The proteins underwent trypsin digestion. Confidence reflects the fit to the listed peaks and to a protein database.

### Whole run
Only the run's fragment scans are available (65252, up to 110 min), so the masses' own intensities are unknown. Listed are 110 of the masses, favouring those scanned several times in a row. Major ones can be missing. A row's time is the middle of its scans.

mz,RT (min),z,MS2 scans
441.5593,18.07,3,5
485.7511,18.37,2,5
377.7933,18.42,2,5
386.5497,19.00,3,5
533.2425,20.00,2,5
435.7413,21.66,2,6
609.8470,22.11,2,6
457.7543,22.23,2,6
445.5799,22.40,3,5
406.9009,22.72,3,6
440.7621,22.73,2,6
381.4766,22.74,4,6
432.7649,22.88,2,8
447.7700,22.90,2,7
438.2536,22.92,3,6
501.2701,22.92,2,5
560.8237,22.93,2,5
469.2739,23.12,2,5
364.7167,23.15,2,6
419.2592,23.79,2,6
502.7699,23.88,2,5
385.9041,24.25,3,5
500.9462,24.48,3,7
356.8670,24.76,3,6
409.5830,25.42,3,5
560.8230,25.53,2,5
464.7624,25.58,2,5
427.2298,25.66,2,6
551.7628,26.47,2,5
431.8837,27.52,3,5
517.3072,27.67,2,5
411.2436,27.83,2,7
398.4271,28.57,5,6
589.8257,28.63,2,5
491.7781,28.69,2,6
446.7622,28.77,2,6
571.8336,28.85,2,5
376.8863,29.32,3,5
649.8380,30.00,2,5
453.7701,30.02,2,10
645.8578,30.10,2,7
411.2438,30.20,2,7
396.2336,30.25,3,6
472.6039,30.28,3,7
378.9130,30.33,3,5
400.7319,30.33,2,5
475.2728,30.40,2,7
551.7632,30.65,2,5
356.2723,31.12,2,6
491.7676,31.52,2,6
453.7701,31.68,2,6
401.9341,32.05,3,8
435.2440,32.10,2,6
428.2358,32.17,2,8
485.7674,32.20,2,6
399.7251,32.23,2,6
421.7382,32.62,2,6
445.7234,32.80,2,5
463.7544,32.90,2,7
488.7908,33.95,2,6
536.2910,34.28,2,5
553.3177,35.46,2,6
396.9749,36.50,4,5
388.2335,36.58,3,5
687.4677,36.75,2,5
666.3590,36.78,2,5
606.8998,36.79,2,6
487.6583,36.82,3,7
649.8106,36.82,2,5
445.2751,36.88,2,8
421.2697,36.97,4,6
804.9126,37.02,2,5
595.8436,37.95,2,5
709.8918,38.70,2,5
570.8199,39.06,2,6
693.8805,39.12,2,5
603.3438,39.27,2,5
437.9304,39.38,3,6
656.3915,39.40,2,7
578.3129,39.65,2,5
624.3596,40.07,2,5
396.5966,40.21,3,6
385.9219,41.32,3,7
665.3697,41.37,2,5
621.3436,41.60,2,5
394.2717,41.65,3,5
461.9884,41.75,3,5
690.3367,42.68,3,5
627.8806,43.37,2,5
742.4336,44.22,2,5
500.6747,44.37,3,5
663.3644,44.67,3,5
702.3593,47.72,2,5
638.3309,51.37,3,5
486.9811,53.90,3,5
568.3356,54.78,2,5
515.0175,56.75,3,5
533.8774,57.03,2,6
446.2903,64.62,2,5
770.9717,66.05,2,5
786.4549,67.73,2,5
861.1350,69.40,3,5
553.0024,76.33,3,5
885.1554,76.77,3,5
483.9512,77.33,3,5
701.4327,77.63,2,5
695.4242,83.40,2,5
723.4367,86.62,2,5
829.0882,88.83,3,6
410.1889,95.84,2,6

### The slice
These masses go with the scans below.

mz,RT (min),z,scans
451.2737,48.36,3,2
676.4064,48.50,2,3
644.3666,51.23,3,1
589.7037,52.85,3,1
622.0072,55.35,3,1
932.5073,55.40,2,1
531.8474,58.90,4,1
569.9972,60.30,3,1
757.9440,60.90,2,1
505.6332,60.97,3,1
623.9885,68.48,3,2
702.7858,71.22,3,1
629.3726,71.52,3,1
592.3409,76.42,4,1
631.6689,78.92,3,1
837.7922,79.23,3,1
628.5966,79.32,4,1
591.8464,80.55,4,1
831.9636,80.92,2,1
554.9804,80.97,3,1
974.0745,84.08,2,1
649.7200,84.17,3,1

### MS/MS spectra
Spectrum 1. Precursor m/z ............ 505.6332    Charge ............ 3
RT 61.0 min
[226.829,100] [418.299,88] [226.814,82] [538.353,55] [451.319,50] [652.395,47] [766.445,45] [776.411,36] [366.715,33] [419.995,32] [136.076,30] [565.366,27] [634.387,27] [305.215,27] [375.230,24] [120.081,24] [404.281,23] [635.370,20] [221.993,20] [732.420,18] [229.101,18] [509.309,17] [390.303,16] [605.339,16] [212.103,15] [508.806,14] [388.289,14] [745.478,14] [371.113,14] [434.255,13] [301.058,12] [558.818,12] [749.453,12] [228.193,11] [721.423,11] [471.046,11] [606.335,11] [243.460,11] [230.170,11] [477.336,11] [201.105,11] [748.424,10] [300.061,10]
Matched peaks:
F immonium	120.081
int(NP)	212.103
whole tag	305.215
y4-NH3^2	366.715
y4^2	375.230
a1	390.303
b1	418.299
y1	451.319
y2	538.353
b2	565.366
b3-H2O	634.387
y3-NH3	635.370
b3	652.395
y4-NH3	732.420
b4-H2O	748.424
y4	749.453
b4	766.445
Hits:
* (tmtpro)-LFSNPNSK(tmtpro) (very strong)

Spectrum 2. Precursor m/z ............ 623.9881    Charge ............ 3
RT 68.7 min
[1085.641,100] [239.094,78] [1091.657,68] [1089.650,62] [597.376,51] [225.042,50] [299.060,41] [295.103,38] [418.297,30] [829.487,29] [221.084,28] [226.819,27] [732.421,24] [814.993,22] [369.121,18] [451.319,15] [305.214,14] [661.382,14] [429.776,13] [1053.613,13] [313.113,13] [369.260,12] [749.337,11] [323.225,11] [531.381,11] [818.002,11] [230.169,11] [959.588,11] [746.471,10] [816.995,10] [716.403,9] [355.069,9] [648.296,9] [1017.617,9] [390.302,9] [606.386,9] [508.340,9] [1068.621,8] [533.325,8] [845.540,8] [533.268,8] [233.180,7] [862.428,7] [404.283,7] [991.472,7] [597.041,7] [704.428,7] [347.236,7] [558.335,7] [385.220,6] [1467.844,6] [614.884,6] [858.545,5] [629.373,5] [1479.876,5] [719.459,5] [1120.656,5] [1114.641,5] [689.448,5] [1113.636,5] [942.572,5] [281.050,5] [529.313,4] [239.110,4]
Matched peaks:
whole tag	305.214
b1	404.283
y5	533.268
b2	533.325
y6	648.296
b3	661.382
a4	704.428
b4	732.421
y7	749.337
y8	862.428
y9	991.472
Hits:
* (tmtpro)-VEQAFELTDASAER (strong)

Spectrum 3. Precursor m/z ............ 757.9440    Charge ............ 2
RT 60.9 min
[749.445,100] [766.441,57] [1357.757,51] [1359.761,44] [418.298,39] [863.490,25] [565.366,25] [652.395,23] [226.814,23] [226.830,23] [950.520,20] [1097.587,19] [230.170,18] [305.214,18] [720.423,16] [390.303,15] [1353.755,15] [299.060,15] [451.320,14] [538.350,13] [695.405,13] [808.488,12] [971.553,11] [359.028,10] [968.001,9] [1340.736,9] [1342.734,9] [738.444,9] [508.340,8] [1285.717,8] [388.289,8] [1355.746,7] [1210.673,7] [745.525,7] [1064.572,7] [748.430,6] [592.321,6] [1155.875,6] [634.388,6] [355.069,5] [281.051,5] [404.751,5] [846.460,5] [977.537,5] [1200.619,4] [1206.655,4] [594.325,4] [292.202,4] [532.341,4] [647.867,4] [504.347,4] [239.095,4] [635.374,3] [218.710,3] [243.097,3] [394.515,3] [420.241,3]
Same neutral mass as scan 1, at another charge and at about the same time. Recurring here: that scan's b1, b2, b3, b4, y1, y2 and y4.
Matched peaks:
whole tag	305.214
a1	390.303
b1	418.298
y1	451.320
y2	538.350
b2	565.366
b3-H2O	634.388
b3	652.395
a4	738.444
b4-H2O	748.430
y4	749.445
b4	766.441
b5-NH3	846.460
b5	863.490
y6	950.520
b6	977.537
b7	1064.572
y7	1097.587
Hits:
* (tmtpro)-LFSNPNSK(tmtpro) (very strong)

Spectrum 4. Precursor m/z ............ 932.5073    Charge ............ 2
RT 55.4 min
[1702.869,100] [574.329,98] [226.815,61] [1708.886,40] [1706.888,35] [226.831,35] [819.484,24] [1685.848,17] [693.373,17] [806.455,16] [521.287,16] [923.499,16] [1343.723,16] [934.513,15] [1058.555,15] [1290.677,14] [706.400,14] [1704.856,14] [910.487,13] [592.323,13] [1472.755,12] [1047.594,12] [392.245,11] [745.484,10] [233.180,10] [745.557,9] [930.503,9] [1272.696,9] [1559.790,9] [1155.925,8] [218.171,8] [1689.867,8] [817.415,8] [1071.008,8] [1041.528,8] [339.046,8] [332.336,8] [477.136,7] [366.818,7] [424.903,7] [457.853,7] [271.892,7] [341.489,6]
Matched peaks:
b1	392.245
b2	521.287
y5	574.329
b3	592.323
b4	693.373
b5	806.455
y7	817.415
precursor-H2O^2	923.499
y8	930.503
b6	934.513
y9-NH3	1041.528
b7	1047.594
y9	1058.555
y11	1272.696
b9	1290.677
y12	1343.723
y13	1472.755
b12-NH3	1559.790
Hits:
* (tmtpro)-SEATIQLQDGTQIR (very strong)

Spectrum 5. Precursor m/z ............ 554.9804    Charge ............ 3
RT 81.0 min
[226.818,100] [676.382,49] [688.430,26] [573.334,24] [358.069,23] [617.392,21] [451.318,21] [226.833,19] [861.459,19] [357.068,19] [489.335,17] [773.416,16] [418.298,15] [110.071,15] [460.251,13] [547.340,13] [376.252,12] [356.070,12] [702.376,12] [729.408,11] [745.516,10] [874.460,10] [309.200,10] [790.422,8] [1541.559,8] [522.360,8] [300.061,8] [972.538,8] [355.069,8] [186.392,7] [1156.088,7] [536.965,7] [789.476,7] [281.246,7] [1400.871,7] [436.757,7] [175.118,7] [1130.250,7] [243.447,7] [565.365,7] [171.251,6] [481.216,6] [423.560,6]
Matched peaks:
y1	175.118
b1	418.298
y4	460.251
b2	547.340
y5	573.334
b3	676.382
y6	702.376
y7	773.416
y8	874.460
Hits:
* (tmtpro)-IEEITAEIEVGR (very strong)
Probable co-eluting peptide: (tmtpro)-ALQAIAGPFSQVR, 3+, precursor 554.66. Ions: b2 489.335, b3 617.392, b4 688.430, y7 790.422, y8 861.459

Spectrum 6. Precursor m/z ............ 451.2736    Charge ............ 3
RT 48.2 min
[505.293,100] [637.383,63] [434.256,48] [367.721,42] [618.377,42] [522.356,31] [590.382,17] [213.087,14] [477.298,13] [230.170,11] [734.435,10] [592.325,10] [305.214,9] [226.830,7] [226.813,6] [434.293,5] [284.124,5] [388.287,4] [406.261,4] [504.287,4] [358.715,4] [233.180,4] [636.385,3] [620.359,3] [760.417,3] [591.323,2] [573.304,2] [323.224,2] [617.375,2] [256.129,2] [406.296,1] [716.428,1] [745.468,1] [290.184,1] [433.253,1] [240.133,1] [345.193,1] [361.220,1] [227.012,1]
Matched peaks:
int(PD)	213.087
int(APD)	284.124
whole tag	305.214
y4-H2O^2	358.715
y4^2	367.721
a1	406.261
b1	434.256
y1-NH3	434.293
y2	522.356
a3	590.382
b3	618.377
y3-NH3	620.359
y3	637.383
y4-H2O	716.428
y4	734.435
Hits:
* (tmtpro)-EIAPDAK(tmtpro) (weak)
* (tmtpro)-EIADPAK(tmtpro) (very weak)

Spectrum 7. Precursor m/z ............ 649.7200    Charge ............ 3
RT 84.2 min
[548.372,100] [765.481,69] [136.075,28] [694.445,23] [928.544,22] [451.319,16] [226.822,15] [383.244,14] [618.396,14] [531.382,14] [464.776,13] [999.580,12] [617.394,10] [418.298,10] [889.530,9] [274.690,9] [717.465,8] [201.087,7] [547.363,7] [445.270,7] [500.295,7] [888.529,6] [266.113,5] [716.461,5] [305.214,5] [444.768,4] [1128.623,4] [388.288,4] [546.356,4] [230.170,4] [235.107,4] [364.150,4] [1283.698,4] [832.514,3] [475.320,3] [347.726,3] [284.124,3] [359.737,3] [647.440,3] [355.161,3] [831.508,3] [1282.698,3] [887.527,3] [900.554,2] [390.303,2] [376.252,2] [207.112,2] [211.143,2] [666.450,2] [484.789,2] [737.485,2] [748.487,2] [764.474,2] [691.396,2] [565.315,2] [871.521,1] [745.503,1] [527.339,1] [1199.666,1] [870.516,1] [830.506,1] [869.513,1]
Matched peaks:
Y immonium	136.075
int(AE)	201.087
int(YA-CO)	207.112
int(YA)	235.107
y2^2	274.690
whole tag	305.214
int(YAE)	364.150
a1	390.303
b1	418.298
y1	451.319
b2	531.382
y2	548.372
y3	647.440
a3	666.450
b3	694.445
a4	737.485
y4	748.487
b4	765.481
a5	900.554
b5	928.544
b6	999.580
b7	1128.623
b8	1199.666
b9-H2O	1282.698
b9-H2O isotope	1283.698
Hits:
* (tmtpro)-LLYAYAEATVPK(tmtpro) (very strong)

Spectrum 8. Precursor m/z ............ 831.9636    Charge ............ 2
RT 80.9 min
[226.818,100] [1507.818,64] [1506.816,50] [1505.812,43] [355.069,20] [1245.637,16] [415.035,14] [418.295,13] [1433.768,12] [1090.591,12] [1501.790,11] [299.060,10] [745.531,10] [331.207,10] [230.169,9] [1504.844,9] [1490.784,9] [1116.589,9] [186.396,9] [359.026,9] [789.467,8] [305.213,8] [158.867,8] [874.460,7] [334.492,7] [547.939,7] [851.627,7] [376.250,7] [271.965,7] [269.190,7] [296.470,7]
Matched peaks:
whole tag	305.213
y3	331.207
b1	418.295
b4	789.467
y8	874.460
b7	1090.591
y10	1116.589
y11	1245.637
Hits:
* (tmtpro)-IEEITAEIEVGR (strong)

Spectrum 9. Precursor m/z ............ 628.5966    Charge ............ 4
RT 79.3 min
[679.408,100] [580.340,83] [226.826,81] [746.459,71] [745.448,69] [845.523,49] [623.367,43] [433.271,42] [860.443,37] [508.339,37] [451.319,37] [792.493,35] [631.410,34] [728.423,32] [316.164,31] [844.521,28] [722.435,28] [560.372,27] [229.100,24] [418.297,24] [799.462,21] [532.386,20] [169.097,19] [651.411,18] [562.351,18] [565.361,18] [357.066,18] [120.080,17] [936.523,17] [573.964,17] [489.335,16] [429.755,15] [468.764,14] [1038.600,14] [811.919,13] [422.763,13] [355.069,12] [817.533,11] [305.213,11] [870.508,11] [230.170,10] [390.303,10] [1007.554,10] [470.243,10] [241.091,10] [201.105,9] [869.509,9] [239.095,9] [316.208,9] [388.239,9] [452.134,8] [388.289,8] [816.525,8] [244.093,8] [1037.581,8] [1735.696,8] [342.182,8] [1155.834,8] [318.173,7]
Matched peaks:
F immonium	120.080
whole tag	305.213
int(IPM)	342.182
b1	433.271
y1	451.319
y5^2	468.764
int(PMIQ)	470.243
y2	565.361
y12^3	573.964
b2	580.340
a3	651.411
b3	679.408
y3	728.423
b4	792.493
y4	799.462
y11^2	811.919
y12^2	860.443
y5	936.523
y6	1007.554
Hits:
* (tmtpro)-QFVIPMIQDQAHAYNK(tmtpro) (very strong)

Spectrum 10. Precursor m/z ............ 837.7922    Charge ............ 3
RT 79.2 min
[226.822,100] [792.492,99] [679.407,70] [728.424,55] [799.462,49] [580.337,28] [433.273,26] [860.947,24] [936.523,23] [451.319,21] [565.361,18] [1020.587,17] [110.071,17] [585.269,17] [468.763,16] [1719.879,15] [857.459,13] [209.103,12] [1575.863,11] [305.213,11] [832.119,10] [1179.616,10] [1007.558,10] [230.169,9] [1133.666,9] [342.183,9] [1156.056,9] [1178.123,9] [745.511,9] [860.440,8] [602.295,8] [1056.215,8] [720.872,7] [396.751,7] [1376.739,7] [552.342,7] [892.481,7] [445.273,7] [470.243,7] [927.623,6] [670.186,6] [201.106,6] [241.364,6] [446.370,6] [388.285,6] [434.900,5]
Same neutral mass as scan 9, in a different charge state and at about the same time. The peaks in common include scan 9's y1, y2, y3, y4, y5, y5^2, y6 and y12^2.
Matched peaks:
H immonium	110.071
int(AH)	209.103
whole tag	305.213
int(IPM)	342.183
b1	433.273
y1	451.319
y5^2	468.763
int(PMIQ)	470.243
a2	552.342
y2	565.361
b2	580.337
int(PMIQD)	585.269
b3	679.407
y3	728.424
b4	792.492
y4	799.462
precursor-NH3^3	832.119
y12^2	860.440
b13^2	892.481
y5	936.523
y6	1007.558
b6	1020.587
b7	1133.666
b9	1376.739
b11	1575.863
y12	1719.879
Hits:
* (tmtpro)-QFVIPMIQDQAHAYNK(tmtpro) (very strong)

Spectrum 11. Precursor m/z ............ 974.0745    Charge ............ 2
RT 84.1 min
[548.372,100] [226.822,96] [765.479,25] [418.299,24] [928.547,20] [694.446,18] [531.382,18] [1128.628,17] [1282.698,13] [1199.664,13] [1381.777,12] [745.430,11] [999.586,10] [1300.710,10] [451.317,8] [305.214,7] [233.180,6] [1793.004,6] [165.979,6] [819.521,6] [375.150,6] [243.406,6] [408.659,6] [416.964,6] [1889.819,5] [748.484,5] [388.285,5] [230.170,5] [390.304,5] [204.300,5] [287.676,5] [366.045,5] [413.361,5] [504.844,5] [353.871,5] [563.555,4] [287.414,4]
Same neutral mass as scan 7, at another charge and at about the same time. Shared peaks include scan 7's b4, b5, b6, b7, b8, y1, y2 and y4.
Matched peaks:
whole tag	305.214
a1	390.304
b1	418.299
y1	451.317
b2	531.382
y2	548.372
b3	694.446
y4	748.484
b4	765.479
y5	819.521
b5	928.547
b6	999.586
b7	1128.628
b8	1199.664
b9-H2O	1282.698
b9	1300.710
b10-H2O	1381.777
Hits:
* (tmtpro)-LLYAYAEATVPK(tmtpro) (very strong)

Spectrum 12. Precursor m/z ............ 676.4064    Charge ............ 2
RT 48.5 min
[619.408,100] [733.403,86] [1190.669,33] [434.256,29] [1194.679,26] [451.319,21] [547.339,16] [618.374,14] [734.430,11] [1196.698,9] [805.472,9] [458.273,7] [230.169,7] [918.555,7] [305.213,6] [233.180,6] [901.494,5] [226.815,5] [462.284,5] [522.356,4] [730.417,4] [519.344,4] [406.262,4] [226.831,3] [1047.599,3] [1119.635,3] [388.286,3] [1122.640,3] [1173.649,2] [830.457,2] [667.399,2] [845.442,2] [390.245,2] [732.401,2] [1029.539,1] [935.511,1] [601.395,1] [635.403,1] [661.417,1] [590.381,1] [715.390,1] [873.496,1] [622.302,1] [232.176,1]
Matched peaks:
whole tag	305.213
a1	406.262
b1	434.256
y1	451.319
a2	519.344
y2	522.356
b2	547.339
a3	590.381
y3-H2O	601.395
b3	618.374
y3	619.408
precursor-H2O^2	667.399
b4-H2O	715.390
b4	733.403
y4	734.430
y5	805.472
b5	830.457
a6	873.496
b6	901.494
y6	918.555
Hits:
* (tmtpro)-EIADPAK(tmtpro) (very strong)

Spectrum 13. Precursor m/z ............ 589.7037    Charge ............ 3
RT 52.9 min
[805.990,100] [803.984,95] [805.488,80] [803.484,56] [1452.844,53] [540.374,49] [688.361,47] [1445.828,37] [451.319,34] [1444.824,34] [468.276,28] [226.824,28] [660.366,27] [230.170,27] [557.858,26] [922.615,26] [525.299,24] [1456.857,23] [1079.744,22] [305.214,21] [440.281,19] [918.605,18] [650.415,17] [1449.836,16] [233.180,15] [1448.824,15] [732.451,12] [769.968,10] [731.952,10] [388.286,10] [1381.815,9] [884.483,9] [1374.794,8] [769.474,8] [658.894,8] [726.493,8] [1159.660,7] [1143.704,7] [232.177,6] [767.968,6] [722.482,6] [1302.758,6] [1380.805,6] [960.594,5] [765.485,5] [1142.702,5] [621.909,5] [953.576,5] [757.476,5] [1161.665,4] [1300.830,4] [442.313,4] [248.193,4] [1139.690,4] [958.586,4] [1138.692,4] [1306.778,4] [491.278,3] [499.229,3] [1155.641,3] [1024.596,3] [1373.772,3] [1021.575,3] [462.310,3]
Matched peaks:
whole tag	305.214
a1	440.281
y2^2	442.313
y1	451.319
b1	468.276
b2	525.299
y4^2	540.374
y5^2	621.909
y6^2	650.415
b6^2	658.894
a3	660.366
b3	688.361
b5	884.483
y4	1079.744
Hits:
* (tmtpro)-YGYPVK(tmtpro)K(tmtpro) (very strong)

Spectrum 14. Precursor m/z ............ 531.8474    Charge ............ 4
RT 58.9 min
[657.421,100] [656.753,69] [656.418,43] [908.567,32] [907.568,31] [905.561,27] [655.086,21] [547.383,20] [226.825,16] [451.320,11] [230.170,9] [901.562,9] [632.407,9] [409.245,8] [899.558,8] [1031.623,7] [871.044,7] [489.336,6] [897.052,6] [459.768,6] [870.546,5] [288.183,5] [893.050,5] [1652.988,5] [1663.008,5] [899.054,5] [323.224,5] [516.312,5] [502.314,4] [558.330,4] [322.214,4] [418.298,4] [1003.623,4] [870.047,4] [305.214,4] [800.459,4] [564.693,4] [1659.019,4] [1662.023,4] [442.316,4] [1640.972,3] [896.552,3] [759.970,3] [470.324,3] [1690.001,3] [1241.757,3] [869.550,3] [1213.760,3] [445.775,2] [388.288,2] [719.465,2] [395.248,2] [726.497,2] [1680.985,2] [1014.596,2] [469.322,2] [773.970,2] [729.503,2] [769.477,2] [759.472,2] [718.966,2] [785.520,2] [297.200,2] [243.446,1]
Matched peaks:
b2^2	288.183
whole tag	305.214
b4^2	409.245
y2^2	442.316
y1	451.320
b5^2	459.768
b6^2	516.312
y4^2	547.383
b2-NH3	558.330
y7^2	718.966
y7^2 isotope	719.465
b4-NH3	800.459
a6	1003.623
b6-NH3	1014.596
b6	1031.623
a8	1213.760
b8	1241.757
Hits:
* (tmtpro)-NRLETLPLK(tmtpro)K(tmtpro) (strong)

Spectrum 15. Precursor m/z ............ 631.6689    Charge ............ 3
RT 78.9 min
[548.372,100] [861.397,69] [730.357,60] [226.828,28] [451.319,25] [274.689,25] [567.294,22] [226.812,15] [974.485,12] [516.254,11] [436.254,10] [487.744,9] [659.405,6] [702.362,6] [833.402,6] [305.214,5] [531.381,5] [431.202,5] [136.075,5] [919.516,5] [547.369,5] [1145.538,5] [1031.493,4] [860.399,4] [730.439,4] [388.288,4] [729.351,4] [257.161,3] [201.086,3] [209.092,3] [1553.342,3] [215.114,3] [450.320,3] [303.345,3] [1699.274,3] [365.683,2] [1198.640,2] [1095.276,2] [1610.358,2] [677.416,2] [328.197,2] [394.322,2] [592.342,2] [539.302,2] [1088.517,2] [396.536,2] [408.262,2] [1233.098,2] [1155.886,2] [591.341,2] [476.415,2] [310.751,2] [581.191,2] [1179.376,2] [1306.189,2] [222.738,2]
Matched peaks:
Y immonium	136.075
int(AE)	201.086
y2^2	274.689
whole tag	305.214
a1	408.262
b1	436.254
y1	451.319
a2	539.302
y2	548.372
b2	567.294
y3-H2O	659.405
y3	677.416
a3	702.362
b3	730.357
y4-H2O	730.439
a4	833.402
b4	861.397
y7	919.516
b5	974.485
b6	1031.493
b7	1088.517
b8	1145.538
Hits:
* (tmtpro)-MMYMLGGGAEPK(tmtpro) (very strong)

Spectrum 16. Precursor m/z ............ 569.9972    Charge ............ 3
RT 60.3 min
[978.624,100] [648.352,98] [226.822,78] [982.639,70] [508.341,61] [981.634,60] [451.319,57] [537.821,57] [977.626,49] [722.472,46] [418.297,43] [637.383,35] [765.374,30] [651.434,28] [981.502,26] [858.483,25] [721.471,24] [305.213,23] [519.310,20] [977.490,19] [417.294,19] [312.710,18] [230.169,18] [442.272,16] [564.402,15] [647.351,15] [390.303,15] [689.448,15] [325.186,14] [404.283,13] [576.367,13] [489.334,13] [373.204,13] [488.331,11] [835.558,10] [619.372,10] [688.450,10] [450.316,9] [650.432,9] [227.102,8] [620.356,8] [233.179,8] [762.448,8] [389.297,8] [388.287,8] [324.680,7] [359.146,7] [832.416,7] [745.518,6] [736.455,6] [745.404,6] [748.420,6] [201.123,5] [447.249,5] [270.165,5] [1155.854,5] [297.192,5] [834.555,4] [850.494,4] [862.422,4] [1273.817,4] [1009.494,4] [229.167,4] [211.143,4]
Matched peaks:
whole tag	305.213
int(PLN)	325.186
b1	404.283
y1	451.319
y2	508.341
b2	519.310
y3-H2O	619.372
a3	620.356
y3	637.383
b3	648.352
y4	736.455
b4	745.404
y5	850.494
b5	858.483
Hits:
* (tmtpro)-VDEPLNVEGK(tmtpro) (very strong)

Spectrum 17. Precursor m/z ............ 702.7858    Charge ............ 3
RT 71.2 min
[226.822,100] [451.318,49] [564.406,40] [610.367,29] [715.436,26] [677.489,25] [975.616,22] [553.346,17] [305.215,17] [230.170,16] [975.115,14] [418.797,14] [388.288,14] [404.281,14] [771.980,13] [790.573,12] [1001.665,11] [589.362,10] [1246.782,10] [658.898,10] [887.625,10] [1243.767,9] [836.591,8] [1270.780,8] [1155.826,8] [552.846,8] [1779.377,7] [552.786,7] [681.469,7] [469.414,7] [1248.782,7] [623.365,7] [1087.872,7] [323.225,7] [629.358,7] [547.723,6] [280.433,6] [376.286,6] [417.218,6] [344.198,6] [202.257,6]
Matched peaks:
whole tag	305.215
a1	376.286
b1	404.281
b2^2	418.797
y1	451.318
b5^2	553.346
y2	564.406
b6^2	610.367
b7^2	658.898
y3	677.489
b8^2	715.436
b9^2	771.980
y4	790.573
b2	836.591
y5	887.625
y6	1001.665
y9	1270.780
Hits:
* (tmtpro)-VK(tmtpro)PGDNPLLLK(tmtpro) (very strong)

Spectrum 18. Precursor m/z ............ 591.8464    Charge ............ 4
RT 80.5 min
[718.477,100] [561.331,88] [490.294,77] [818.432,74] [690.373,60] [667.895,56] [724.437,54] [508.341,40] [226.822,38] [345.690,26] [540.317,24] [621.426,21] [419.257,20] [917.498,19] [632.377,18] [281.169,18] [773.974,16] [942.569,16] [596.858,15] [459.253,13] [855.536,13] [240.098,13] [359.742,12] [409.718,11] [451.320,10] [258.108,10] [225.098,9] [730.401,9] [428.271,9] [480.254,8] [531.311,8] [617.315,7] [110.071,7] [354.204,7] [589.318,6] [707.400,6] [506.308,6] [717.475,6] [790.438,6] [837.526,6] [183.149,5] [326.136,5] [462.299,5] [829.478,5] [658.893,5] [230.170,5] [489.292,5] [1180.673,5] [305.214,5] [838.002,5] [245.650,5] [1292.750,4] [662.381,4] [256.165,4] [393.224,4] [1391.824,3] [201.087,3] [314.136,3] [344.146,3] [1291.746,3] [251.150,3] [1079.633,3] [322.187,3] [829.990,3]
Matched peaks:
H immonium	110.071
int(AE)	201.087
int(HS)	225.098
int(EQ-H2O)	240.098
int(LH)	251.150
int(LAA)	256.165
int(EQ)	258.108
whole tag	305.214
int(ALH)	322.187
y4^2	359.742
int(AALH)	393.224
b1	419.257
y5^2	428.271
y1	451.320
a2	462.299
b2	490.294
y2	508.341
y7-H2O^2	531.311
y7^2	540.317
b3	561.331
y8^2	596.858
y3	621.426
y9^2	632.377
y10-H2O^2	658.893
a4	662.381
y10^2	667.895
b4	690.373
y4	718.477
y11^2	724.437
y12^2	773.974
a5	790.438
b5	818.432
y13^2	838.002
y5	855.536
b6	917.498
y6	942.569
y7	1079.633
Hits:
* (tmtpro)-NAAEQVLAALHSHPLGK(tmtpro) (very strong)

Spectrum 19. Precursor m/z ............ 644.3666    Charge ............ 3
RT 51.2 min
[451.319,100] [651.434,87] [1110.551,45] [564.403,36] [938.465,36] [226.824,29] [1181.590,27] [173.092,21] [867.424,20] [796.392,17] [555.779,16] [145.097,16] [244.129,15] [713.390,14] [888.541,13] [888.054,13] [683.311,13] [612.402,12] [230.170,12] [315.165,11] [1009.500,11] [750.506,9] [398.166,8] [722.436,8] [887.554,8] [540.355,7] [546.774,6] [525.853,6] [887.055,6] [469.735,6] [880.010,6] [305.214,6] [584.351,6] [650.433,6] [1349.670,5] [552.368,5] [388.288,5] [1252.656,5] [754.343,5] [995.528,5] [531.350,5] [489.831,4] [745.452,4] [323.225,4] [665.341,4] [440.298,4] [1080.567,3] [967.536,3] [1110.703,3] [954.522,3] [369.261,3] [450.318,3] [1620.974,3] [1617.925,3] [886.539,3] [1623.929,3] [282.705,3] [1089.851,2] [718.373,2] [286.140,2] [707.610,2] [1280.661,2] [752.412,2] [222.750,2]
Matched peaks:
a2	145.097
b2	173.092
b3	244.129
y2^2	282.705
int(DAV)	286.140
whole tag	305.214
b4	315.165
int(PGGAD)	398.166
y1	451.319
b12-H2O^2	546.774
b12^2	555.779
y2	564.403
b6	584.351
y3	651.434
b7	713.390
y4	750.506
y15^2	880.010
a11	967.536
b11	995.528
b12	1110.551
b13	1181.590
a14	1252.656
b14	1280.661
b15-H2O	1349.670
Hits:
* TAAAIREPGGADAVSLK(tmtpro) (very strong)

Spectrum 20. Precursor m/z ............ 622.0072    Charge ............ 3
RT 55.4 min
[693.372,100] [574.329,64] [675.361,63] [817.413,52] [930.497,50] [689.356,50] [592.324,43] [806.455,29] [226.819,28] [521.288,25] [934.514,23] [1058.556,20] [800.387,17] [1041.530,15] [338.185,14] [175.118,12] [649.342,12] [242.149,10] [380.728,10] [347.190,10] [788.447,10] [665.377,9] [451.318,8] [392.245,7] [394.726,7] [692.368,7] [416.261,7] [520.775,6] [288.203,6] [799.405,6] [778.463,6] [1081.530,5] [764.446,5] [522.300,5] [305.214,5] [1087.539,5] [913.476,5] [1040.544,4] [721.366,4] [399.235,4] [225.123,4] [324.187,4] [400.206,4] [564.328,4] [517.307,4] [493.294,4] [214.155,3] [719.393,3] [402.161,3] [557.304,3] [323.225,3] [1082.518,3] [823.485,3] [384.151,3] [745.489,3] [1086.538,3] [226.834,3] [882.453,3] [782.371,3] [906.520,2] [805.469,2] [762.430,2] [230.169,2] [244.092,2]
Same neutral mass as scan 4, at another charge and at about the same time. Recurring here: scan 4's b3, b4, b5, b6, y5, y7, y8 and y9.
Matched peaks:
y1	175.118
int(IQ-CO)	214.155
int(IQ)	242.149
int(QD)	244.092
y2	288.203
whole tag	305.214
b1	392.245
y3-NH3	399.235
y7-H2O^2	400.206
int(QDGT)	402.161
y3	416.261
a2	493.294
y4	517.307
y9-H2O^2	520.775
b2	521.288
y5-NH3	557.304
a3	564.328
y5	574.329
b3	592.324
a4	665.377
b4-H2O	675.361
y6	689.356
b4	693.372
a5	778.463
b5-H2O	788.447
y7-H2O	799.405
y7-NH3	800.387
b5	806.455
y7	817.413
a6	906.520
y8-NH3	913.476
y8	930.497
b6	934.514
y9-H2O	1040.544
y9-NH3	1041.530
y9	1058.556
Hits:
* (tmtpro)-SEATIQLQDGTQIR (very strong)

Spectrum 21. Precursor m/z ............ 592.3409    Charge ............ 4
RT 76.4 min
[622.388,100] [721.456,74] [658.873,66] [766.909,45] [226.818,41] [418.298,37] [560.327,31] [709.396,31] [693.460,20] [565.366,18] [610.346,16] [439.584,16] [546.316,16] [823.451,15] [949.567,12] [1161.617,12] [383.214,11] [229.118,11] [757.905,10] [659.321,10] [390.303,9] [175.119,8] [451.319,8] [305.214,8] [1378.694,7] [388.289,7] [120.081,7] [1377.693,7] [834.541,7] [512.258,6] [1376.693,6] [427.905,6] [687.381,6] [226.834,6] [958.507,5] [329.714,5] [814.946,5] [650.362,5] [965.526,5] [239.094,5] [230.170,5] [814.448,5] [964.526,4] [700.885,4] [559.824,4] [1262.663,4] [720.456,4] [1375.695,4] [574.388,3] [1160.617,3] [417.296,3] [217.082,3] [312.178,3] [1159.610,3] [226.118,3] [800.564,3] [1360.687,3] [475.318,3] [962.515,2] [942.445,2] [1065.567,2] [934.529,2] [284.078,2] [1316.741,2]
Matched peaks:
F immonium	120.081
y1	175.119
int(DT)	217.082
int(PQ)	226.118
int(ID)	229.118
whole tag	305.214
y2	312.178
y3	383.214
a1	390.303
b1	418.298
y8^3	439.584
y4	512.258
y6^2	546.316
b2	565.366
y7^2	610.346
b3	622.388
y14^3	650.362
y8^2	658.873
y5	659.321
a4	693.460
y9-NH3^2	700.885
y9^2	709.396
b4	721.456
y10-H2O^2	757.905
y10^2	766.909
y11-H2O^2	814.448
y11-NH3^2	814.946
y11^2	823.451
b5	834.541
int(PQK(tmtpro)FE)	934.529
b6	949.567
y8	1316.741
Hits:
* (tmtpro)-IFGVIDTPQK(tmtpro)FEAHR (very strong)

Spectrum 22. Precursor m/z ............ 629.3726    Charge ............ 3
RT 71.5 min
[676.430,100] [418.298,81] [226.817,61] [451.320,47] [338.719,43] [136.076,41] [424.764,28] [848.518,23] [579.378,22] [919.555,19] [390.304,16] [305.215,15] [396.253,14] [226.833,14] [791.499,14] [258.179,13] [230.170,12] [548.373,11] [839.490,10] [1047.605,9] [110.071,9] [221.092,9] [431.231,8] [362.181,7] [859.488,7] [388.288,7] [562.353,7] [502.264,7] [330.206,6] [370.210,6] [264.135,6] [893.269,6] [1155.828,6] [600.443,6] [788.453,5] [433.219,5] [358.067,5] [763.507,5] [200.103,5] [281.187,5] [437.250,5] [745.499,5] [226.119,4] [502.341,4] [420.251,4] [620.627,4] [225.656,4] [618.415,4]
Matched peaks:
Y immonium	136.076
int(AQ)	200.103
int(YG)	221.092
int(PQ)	226.119
whole tag	305.215
y3-NH3^2	330.206
y3^2	338.719
a1	390.304
b1	418.298
y4^2	420.251
int(PLYG)	431.231
y1	451.320
int(PLYGA)	502.264
y2-NH3	562.353
y2	579.378
a3	600.443
y3	676.430
a4	763.507
b4	791.499
y4	839.490
b5	848.518
b6	919.555
b7	1047.605
Hits:
* (tmtpro)-IPLYGAQYPQK(tmtpro) (very strong)

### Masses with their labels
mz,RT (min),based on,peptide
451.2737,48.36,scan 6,(tmtpro)-EIAPDAK(tmtpro) (only a guess)
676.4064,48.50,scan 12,(tmtpro)-EIADPAK(tmtpro)
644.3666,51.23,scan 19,TAAAIREPGGADAVSLK(tmtpro)
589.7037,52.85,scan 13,(tmtpro)-YGYPVK(tmtpro)K(tmtpro)
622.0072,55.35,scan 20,(tmtpro)-SEATIQLQDGTQIR
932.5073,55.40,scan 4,(tmtpro)-SEATIQLQDGTQIR
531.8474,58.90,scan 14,(tmtpro)-NRLETLPLK(tmtpro)K(tmtpro)
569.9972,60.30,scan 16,(tmtpro)-VDEPLNVEGK(tmtpro)
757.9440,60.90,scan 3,(tmtpro)-LFSNPNSK(tmtpro)
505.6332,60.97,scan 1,(tmtpro)-LFSNPNSK(tmtpro)
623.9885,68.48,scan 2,(tmtpro)-VEQAFELTDASAER
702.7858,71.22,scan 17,(tmtpro)-VK(tmtpro)PGDNPLLLK(tmtpro)
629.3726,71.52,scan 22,(tmtpro)-IPLYGAQYPQK(tmtpro)
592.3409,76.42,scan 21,(tmtpro)-IFGVIDTPQK(tmtpro)FEAHR
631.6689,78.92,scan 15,(tmtpro)-MMYMLGGGAEPK(tmtpro)
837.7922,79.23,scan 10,(tmtpro)-QFVIPMIQDQAHAYNK(tmtpro)
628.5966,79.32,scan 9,(tmtpro)-QFVIPMIQDQAHAYNK(tmtpro)
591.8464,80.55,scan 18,(tmtpro)-NAAEQVLAALHSHPLGK(tmtpro)
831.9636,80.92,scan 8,(tmtpro)-IEEITAEIEVGR
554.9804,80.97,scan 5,(tmtpro)-IEEITAEIEVGR
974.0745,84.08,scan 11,(tmtpro)-LLYAYAEATVPK(tmtpro)
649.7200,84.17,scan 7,(tmtpro)-LLYAYAEATVPK(tmtpro)